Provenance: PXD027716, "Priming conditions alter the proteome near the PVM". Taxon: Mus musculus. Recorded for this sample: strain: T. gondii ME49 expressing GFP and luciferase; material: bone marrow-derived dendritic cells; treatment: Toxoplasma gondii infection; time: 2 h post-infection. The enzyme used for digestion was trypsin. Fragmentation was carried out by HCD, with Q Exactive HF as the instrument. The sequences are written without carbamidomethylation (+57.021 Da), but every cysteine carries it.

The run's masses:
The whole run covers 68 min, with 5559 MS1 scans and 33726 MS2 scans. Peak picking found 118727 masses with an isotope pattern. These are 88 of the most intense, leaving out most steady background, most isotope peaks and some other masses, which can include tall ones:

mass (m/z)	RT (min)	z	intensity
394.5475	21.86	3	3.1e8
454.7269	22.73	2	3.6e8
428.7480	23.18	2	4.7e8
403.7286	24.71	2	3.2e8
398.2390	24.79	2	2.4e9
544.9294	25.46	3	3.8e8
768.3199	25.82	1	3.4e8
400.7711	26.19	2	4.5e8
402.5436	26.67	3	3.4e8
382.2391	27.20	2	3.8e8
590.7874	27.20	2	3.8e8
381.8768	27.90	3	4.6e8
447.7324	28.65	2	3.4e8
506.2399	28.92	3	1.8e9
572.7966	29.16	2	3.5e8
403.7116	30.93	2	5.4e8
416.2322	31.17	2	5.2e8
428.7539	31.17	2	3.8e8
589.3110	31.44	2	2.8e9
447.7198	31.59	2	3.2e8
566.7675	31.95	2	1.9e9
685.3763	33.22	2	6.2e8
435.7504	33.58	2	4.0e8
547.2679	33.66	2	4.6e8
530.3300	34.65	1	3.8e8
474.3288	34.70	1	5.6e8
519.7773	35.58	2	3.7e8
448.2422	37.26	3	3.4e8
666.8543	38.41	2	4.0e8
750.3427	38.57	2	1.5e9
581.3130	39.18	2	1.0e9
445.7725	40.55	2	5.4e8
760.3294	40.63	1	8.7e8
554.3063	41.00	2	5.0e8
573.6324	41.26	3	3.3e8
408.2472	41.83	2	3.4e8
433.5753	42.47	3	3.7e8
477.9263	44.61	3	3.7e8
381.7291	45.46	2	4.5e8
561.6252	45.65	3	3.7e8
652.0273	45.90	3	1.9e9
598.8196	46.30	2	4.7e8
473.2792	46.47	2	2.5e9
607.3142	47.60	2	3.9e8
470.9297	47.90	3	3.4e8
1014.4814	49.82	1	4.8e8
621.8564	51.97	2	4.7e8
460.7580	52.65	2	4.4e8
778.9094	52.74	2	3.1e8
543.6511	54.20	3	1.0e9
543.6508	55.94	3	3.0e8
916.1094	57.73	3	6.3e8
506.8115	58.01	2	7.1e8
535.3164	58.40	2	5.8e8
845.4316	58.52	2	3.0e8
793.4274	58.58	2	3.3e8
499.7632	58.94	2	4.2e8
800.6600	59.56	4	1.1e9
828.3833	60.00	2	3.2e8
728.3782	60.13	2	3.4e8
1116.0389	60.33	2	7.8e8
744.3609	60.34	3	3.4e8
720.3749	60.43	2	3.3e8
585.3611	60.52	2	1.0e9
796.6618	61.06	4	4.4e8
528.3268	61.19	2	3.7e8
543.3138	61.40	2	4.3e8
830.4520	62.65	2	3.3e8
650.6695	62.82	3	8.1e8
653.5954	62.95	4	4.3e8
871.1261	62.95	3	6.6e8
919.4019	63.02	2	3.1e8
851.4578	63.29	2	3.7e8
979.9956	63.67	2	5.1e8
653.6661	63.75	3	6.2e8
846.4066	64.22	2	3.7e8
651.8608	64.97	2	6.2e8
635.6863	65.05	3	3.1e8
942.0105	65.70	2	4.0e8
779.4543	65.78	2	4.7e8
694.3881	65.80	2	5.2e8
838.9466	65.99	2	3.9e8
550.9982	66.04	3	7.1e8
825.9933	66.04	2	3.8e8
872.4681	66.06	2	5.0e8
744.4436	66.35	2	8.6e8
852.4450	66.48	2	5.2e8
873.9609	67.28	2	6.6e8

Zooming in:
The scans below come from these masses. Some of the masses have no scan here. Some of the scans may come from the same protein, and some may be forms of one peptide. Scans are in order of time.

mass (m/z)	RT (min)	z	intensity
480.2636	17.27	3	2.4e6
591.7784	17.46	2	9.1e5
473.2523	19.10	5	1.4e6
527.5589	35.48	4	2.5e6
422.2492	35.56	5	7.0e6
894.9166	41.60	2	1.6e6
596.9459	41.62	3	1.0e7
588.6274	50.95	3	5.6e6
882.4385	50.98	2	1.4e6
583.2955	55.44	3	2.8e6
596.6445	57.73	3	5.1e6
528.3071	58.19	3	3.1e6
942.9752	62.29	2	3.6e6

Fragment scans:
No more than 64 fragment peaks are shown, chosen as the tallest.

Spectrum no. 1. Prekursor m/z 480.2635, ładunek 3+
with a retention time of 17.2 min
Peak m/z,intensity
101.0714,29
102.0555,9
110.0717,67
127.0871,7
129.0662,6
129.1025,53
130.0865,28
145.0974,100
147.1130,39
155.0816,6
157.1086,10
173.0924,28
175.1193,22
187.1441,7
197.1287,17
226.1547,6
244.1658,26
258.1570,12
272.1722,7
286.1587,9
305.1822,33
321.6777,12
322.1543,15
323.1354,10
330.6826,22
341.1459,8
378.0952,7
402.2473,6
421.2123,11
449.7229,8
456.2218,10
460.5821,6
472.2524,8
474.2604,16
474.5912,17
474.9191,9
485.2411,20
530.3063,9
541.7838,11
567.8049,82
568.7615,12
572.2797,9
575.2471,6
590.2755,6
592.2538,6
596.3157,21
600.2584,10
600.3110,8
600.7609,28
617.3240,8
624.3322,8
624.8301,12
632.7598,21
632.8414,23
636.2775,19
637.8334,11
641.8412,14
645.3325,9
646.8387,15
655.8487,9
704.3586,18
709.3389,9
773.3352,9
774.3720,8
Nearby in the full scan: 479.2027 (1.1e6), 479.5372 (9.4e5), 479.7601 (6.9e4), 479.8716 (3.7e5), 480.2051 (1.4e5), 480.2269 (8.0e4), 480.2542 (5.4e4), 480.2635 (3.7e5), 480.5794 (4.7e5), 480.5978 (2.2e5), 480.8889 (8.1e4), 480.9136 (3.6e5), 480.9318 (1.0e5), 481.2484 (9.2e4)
Top hit: RPGRPGPLSTDGTK (confidence 90%)
Peaks accounted for: 147.1130 y1; 305.1822 y3; 641.8412 y13^2; 567.8049 b11^2; 596.3157 b12^2; 646.8387 b13^2; 129.1025 y1-H2O; 130.0865 y1-NH3; 590.2755 y6-H2O; 632.8414 y13-H2O^2; 637.8334 b13-H2O^2; 474.2604 precursor-H2O^3; 474.5912 precursor-NH3^3
Further peaks fit a co-eluting peptide: QLVMNHM[+15.9949]HHEDQQVR/4 at m/z 480.23, with 175.1193 y1; 402.2473 y3; 530.3063 y4; 645.3325 y5; 774.3720 y6

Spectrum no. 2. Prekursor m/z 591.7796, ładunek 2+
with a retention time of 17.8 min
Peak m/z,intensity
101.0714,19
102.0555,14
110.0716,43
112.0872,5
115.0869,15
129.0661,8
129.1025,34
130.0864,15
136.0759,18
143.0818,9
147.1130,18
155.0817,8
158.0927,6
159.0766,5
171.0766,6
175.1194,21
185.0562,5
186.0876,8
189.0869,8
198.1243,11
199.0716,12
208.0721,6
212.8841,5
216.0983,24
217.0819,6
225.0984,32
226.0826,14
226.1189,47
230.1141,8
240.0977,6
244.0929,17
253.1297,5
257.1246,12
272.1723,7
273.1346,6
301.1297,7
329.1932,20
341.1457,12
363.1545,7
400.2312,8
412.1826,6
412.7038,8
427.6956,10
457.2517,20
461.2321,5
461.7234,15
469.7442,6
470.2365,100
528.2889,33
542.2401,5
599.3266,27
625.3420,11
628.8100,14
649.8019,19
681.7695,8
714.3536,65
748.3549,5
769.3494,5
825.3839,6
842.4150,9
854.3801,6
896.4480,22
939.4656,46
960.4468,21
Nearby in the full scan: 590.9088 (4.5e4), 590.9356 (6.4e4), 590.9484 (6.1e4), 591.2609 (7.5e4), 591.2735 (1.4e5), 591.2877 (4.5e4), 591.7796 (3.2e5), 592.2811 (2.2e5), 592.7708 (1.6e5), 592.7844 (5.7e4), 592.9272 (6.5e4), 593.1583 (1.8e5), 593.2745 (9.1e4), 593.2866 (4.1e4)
Top hit: NEPQN[+0.9840]AAGAPGR (confidence 99%)
Peaks accounted for: 175.1194 y1; 329.1932 y3; 400.2312 y4; 457.2517 y5; 528.2889 y6; 599.3266 y7; 714.3536 y8; 842.4150 y9; 939.4656 y10; 470.2365 y10^2; 244.0929 b2; 341.1457 b3; 158.0927 y1-NH3; 825.3839 y9-NH3; 461.7234 y10-NH3^2; 226.0826 b2-H2O; 216.0983 a2; 115.0869 int AA-CO; 129.0661 int AG; 143.0818 int AA; 155.0817 int PG; 198.1243 int PQ-CO; 226.1189 int PQ; 412.1826 int PQN[+0.9840]A; 101.0714 imm. Q; 102.0555 imm. E; 112.0872 imm. R-NH3

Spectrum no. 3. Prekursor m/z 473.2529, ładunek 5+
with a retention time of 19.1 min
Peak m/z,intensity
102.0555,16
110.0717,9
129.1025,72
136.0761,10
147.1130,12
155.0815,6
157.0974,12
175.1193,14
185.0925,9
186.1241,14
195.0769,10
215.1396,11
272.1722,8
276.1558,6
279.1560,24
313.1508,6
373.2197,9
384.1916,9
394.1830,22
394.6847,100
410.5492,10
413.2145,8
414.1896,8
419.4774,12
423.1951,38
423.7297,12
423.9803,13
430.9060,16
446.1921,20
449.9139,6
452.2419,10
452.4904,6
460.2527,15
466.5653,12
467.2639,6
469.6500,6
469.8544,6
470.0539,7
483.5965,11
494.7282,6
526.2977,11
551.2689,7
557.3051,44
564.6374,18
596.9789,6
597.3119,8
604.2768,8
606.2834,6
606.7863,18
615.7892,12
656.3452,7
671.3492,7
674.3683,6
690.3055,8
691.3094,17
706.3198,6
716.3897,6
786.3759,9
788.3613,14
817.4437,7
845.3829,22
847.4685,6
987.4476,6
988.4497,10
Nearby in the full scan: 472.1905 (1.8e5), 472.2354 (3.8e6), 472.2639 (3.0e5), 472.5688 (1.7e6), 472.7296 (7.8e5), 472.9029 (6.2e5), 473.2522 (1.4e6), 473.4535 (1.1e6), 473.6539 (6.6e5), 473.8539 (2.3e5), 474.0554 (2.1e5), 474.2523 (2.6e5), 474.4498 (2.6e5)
Top hit: RRPGRPGPLSTDGTKDNPSTPR (confidence 90%)
Peaks accounted for: 175.1193 y1; 272.1722 y2; 373.2197 y3; 460.2527 y4; 557.3051 y5; 279.1560 y5^2; 671.3492 y6; 786.3759 y7; 430.9060 b12^3; 674.3683 b13^2; 449.9139 b13^3; 483.5965 b14^3; 526.2977 b15^3; 564.6374 b16^3; 469.6500 precursor-H2O^5; 469.8544 precursor-H2O^5 M+1; 470.0539 precursor-H2O^5 M+2

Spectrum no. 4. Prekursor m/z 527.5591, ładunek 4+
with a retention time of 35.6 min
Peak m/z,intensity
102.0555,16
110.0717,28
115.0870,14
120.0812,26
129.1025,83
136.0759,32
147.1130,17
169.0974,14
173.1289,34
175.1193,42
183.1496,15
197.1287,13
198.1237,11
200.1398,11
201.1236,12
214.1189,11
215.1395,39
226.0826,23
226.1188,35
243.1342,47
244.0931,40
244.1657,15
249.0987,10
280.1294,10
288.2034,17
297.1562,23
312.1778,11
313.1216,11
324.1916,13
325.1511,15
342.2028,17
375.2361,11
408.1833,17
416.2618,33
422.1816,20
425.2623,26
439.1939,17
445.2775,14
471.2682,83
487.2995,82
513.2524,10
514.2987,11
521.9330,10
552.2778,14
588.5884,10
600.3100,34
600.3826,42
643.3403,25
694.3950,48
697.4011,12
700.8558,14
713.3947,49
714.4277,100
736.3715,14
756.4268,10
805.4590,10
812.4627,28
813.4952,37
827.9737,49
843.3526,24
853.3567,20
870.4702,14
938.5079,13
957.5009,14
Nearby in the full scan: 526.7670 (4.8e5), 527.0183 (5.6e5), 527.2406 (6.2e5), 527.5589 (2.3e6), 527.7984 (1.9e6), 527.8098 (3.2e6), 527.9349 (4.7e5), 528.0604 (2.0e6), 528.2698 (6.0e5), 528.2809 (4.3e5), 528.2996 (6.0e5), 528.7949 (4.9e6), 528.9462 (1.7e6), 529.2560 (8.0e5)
Top hit: VKPQPAVPPRPSSDLILHR (confidence 90%)
Peaks accounted for: 175.1193 y1; 312.1778 y2; 425.2623 y3; 694.3950 y12^2; 827.9737 y15^2; 110.0717 imm. H

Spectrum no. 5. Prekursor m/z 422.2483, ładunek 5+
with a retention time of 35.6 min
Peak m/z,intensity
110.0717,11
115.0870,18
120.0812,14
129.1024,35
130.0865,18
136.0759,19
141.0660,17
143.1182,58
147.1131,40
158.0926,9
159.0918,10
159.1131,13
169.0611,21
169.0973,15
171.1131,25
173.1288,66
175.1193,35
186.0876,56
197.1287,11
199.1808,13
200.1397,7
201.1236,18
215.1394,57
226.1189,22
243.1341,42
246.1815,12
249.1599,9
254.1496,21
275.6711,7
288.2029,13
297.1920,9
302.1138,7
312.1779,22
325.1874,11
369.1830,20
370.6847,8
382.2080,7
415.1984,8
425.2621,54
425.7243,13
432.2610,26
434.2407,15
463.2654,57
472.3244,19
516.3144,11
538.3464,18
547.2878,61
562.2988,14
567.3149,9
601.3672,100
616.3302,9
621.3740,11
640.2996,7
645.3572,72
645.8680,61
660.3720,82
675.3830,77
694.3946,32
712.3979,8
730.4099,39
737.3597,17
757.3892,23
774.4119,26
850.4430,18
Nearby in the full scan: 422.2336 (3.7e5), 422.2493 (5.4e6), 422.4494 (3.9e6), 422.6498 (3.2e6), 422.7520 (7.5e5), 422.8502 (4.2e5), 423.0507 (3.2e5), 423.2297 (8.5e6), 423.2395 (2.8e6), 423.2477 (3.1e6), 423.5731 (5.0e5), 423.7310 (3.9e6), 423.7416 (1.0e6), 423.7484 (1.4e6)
The same neutral mass as scan 4, at another charge and at about the same time. The peaks in common include that scan's y1, y2, y3 and y12^2.
Top hit: VKPQPAVPPRPSSDLILHR (confidence 90%)
Peaks accounted for: 175.1193 y1; 312.1779 y2; 425.2621 y3; 538.3464 y4; 645.8680 y11^2; 694.3946 y12^2; 463.2654 y12^3; 275.6711 b5^2; 621.3740 b6; 158.0926 y1-NH3; 110.0717 imm. H
Further peaks fit a co-eluting peptide: ANIDWVK/2 at m/z 423.23, with 147.1131 y1; 186.0876 b2; 246.1815 y2; 432.2610 y3; 547.2878 y4; 660.3720 y5; 774.4119 y6

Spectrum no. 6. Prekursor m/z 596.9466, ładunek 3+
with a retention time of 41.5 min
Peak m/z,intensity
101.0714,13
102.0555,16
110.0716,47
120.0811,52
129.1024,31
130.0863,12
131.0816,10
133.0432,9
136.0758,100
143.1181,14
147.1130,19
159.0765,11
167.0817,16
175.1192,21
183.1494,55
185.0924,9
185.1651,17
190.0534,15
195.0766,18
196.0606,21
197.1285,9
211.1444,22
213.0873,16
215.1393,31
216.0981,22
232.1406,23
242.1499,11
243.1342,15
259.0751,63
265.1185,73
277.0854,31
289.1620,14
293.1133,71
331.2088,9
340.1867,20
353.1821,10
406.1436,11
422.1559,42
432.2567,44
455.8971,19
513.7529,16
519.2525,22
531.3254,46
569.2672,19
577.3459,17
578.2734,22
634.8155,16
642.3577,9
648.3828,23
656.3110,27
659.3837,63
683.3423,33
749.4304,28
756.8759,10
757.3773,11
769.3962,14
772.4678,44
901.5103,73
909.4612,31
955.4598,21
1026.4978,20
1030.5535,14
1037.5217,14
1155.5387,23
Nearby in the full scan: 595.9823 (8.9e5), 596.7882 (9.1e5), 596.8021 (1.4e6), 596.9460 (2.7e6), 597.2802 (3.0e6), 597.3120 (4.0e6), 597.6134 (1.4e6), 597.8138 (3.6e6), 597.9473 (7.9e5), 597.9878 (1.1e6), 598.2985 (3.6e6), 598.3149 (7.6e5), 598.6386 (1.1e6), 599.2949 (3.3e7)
Top hit: EM[+15.9949]FPIEAGEIHTENR (confidence 99%)
Peaks accounted for: 175.1192 y1; 289.1620 y2; 519.2525 y4; 656.3110 y5; 769.3962 y6; 955.4598 y8; 1026.4978 y9; 513.7529 y9^2; 1155.5387 y10; 578.2734 y10^2; 634.8155 y11^2; 683.3423 y12^2; 455.8971 y12^3; 756.8759 y13^2; 277.0854 b2; 569.2672 y10-H2O^2; 213.0873 b2-CH4SO; 259.0751 b2-H2O; 406.1436 b3-H2O; 102.0555 a1; 340.1867 int PIE; 110.0716 imm. H; 120.0811 imm. F; 757.3773 y13^2 M+1
Further peaks fit a co-eluting peptide: YEELQVTVGR/2 at m/z 597.31, with 232.1406 y2; 293.1133 b2; 331.2088 y3; 422.1559 b3; 432.2567 y4; 531.3254 y5; 659.3837 y6; 772.4678 y7; 901.5103 y8; 1030.5535 y9

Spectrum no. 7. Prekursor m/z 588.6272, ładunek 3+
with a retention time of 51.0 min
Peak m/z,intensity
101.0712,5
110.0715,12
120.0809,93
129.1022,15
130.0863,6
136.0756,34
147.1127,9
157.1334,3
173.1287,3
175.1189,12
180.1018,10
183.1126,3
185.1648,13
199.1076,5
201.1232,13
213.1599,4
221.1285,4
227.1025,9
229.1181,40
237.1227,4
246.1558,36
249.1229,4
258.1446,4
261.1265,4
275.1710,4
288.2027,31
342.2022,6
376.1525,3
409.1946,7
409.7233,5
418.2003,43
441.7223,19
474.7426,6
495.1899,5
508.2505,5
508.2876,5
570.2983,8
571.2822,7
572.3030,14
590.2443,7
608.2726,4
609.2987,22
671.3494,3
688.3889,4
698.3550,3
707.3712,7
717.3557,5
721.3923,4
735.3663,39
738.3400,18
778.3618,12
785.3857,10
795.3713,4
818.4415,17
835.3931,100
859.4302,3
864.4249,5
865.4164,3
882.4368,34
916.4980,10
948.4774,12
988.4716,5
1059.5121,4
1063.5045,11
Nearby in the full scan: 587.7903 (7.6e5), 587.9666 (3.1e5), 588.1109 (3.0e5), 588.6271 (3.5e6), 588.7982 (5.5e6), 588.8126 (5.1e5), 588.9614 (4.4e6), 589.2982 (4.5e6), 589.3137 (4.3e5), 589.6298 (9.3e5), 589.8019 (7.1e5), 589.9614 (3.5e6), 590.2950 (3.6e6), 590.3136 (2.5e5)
Top hit: KGDITGYFPSM[+15.9949]YLQK (confidence 99%)
Peaks accounted for: 147.1127 y1; 275.1710 y2; 698.3550 y5; 785.3857 y6; 258.1446 b5^2; 572.3030 b6; 735.3663 b7; 882.4368 b8; 441.7223 b8^2; 129.1022 y1-H2O; 130.0863 y1-NH3; 721.3923 y6-CH4SO; 818.4415 y7-CH4SO; 199.1076 b4-NH3^2; 717.3557 b7-H2O; 864.4249 b8-H2O; 865.4164 b8-NH3; 707.3712 a7; 495.1899 int PSM[+15.9949]Y; 608.2726 int PSM[+15.9949]YL; 101.0712 imm. Q; 120.0809 imm. F; 136.0756 imm. Y

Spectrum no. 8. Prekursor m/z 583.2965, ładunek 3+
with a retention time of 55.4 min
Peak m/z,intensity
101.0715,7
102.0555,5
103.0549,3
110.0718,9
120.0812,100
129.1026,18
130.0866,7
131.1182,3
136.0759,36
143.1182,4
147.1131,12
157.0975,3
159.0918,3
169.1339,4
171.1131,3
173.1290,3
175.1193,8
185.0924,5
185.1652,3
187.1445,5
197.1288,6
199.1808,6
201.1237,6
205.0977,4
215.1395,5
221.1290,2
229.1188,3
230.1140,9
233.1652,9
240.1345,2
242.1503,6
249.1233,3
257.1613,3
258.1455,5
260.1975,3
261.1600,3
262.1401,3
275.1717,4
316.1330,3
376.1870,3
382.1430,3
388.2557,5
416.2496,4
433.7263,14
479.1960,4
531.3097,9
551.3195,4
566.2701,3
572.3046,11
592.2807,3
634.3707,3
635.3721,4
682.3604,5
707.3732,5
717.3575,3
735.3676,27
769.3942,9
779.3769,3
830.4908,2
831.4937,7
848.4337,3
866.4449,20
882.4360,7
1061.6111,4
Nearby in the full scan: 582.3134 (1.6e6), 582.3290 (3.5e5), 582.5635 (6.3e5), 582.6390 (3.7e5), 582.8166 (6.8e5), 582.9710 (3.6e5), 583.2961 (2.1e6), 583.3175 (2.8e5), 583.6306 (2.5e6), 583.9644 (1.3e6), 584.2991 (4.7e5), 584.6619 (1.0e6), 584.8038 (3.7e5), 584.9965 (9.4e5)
Compared with scan 7, this peptide measures about 15.99 Da lighter. Shared peaks include that scan's b5^2, b6, b7, b8, y1 and y2. Shifted by that mass: that scan's y5 to 682.3604, y6 to 769.3942.
Top hit: KGDITGYFPSMYLQK (confidence 99%)
Peaks accounted for: 147.1131 y1; 275.1717 y2; 388.2557 y3; 551.3195 y4; 682.3604 y5; 769.3942 y6; 866.4449 y7; 433.7263 y7^2; 258.1455 b5^2; 572.3046 b6; 735.3676 b7; 882.4360 b8; 129.1026 y1-H2O; 130.0866 y1-NH3; 257.1613 y2-H2O; 848.4337 y7-H2O; 717.3575 b7-H2O; 707.3732 a7; 157.0975 int PS-CO; 185.0924 int PS; 187.1445 int IT-CO; 197.1288 int IT-H2O; 201.1237 int DI-CO; 215.1395 int IT; 229.1188 int DI; 242.1503 int LQ; 316.1330 int PSM; 382.1430 int SMY; 479.1960 int PSMY; 592.2807 int PSMYL; 101.0715 imm. Q; 120.0812 imm. F; 136.0759 imm. Y

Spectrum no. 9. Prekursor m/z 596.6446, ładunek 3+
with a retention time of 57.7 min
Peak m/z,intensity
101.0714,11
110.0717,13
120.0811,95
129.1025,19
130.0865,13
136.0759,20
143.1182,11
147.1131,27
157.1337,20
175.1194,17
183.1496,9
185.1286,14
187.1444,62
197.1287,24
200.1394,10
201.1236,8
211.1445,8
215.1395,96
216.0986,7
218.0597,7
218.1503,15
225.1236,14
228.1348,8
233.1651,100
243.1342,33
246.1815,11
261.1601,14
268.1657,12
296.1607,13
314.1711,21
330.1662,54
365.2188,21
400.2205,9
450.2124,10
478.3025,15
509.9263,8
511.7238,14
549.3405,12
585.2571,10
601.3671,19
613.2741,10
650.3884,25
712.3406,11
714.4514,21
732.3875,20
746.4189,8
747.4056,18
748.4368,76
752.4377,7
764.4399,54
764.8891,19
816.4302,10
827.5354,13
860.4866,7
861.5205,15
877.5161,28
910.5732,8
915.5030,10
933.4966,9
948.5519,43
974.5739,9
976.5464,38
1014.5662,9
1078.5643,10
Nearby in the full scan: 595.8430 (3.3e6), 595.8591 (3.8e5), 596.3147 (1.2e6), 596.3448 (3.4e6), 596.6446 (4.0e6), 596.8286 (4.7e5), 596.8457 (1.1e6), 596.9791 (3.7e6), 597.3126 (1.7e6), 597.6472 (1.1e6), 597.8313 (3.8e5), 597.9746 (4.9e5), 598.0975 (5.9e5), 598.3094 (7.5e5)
Top hit: FIPSQHYVYM[+15.9949]FLVK (confidence 90%)
Peaks accounted for: 147.1131 y1; 246.1815 y2; 816.4302 y6; 915.5030 y7; 1078.5643 y8; 509.9263 y12^3; 261.1601 b2; 129.1025 y1-H2O; 130.0865 y1-NH3; 752.4377 y6-CH4SO; 1014.5662 y8-CH4SO; 233.1651 a2; 450.2124 int PSQH; 613.2741 int PSQHY; 712.3406 int PSQHYV; 101.0714 imm. Q; 110.0717 imm. H; 120.0811 imm. F; 136.0759 imm. Y
Further peaks fit a co-eluting peptide: TLDLPIYVTR/2 at m/z 595.84, with 175.1194 y1; 215.1395 b2; 330.1662 b3; 748.4368 y6; 861.5205 y7; 976.5464 y8

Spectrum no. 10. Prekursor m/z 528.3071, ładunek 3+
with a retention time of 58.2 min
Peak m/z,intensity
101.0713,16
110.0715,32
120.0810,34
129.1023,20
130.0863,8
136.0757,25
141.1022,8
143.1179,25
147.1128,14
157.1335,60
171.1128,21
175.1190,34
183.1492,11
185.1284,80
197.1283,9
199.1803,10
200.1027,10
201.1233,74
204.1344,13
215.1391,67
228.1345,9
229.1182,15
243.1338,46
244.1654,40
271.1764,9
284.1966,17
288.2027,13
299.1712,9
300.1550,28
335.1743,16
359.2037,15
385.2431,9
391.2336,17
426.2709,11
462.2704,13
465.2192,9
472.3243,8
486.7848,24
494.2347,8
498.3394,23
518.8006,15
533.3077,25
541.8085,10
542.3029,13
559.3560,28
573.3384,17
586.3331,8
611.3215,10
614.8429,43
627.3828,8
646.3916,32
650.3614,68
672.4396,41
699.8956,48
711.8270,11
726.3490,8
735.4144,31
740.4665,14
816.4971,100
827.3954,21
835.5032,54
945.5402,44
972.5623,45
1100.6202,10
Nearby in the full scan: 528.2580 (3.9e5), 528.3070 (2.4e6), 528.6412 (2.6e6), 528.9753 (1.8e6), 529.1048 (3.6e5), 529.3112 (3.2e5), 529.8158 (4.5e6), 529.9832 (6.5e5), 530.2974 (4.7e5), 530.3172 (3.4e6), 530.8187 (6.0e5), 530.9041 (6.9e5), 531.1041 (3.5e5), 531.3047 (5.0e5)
Top hit: IAVAGAQHYLSAILR (confidence 99%)
Peaks accounted for: 175.1190 y1; 288.2027 y2; 472.3243 y4; 559.3560 y5; 672.4396 y6; 835.5032 y7; 972.5623 y8; 486.7848 y8^2; 1100.6202 y9; 586.3331 y10^2; 614.8429 y11^2; 650.3614 y12^2; 699.8956 y13^2; 735.4144 y14^2; 185.1284 b2; 284.1966 b3; 271.1764 y2-NH3; 541.8085 y9-H2O^2; 542.3029 y9-NH3^2; 157.1335 a2; 143.1179 int AV-CO; 171.1128 int AV; 200.1027 int AQ; 201.1233 int LS; 228.1345 int VAG; 299.1712 int AVAG; 385.2431 int LSAI; 101.0713 imm. Q; 110.0715 imm. H; 136.0757 imm. Y

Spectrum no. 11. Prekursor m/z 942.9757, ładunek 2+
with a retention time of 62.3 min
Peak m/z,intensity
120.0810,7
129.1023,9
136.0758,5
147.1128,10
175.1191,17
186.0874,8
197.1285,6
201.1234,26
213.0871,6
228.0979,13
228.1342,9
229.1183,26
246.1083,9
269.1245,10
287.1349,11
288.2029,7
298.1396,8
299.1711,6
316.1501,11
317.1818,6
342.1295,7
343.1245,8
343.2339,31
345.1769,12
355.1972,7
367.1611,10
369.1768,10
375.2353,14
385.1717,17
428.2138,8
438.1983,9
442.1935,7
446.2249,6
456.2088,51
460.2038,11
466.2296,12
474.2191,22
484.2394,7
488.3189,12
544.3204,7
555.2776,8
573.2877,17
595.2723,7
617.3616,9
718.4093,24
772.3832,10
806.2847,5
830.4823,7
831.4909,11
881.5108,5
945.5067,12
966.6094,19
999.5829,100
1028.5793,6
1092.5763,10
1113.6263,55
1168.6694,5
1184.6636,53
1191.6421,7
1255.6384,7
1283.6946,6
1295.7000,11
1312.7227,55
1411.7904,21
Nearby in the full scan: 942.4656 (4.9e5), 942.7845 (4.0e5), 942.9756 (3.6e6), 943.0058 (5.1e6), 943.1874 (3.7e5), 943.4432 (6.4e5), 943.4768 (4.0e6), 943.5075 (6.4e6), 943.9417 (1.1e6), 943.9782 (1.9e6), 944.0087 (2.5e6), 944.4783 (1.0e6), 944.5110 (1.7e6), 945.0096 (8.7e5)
Top hit: QGTLTEYFN[+0.9840]GLM[+15.9949]GLPVK (confidence 90%)
Peaks accounted for: 147.1128 y1; 343.2339 y3; 830.4823 y8; 945.5067 y9; 1092.5763 y10; 1255.6384 y11; 186.0874 b2; 287.1349 b3; 129.1023 y1-H2O; 881.5108 y9-CH4SO; 1028.5793 y10-CH4SO; 1191.6421 y11-CH4SO; 269.1245 b3-H2O; 484.2394 b5-NH3; 120.0810 imm. F; 136.0758 imm. Y

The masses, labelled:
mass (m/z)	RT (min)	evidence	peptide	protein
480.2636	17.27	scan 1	RPGRPGPLSTDGTK	Ncf1
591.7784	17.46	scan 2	NEPQN[+0.9840]AAGAPGR	Rab5c
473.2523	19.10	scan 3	RRPGRPGPLSTDGTKDNPSTPR	Ncf1
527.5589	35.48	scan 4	VKPQPAVPPRPSSDLILHR	Ncf1
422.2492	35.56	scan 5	VKPQPAVPPRPSSDLILHR	Ncf1
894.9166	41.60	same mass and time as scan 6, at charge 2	EM[+15.9949]FPIEAGEIHTENR	Ncf1
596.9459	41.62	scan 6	EM[+15.9949]FPIEAGEIHTENR	Ncf1
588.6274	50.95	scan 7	KGDITGYFPSM[+15.9949]YLQK	Ncf1
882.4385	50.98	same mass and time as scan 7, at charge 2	KGDITGYFPSM[+15.9949]YLQK	Ncf1
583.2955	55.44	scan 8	KGDITGYFPSMYLQK	Ncf1
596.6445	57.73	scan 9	FIPSQHYVYM[+15.9949]FLVK	Ncf1
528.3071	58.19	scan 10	IAVAGAQHYLSAILR	Pacs2
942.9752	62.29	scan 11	QGTLTEYFN[+0.9840]GLM[+15.9949]GLPVK	Ncf1

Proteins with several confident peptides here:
- Scans 1, 3, 4, 5, 6, 7, 8, 9 and 11: 7 peptides of Neutrophil cytosol factor 1 (Ncf1, Q09014). These scans cover residues 18-31, 56-70, 91-107, 268-282 and 337-377 of its 390 residues.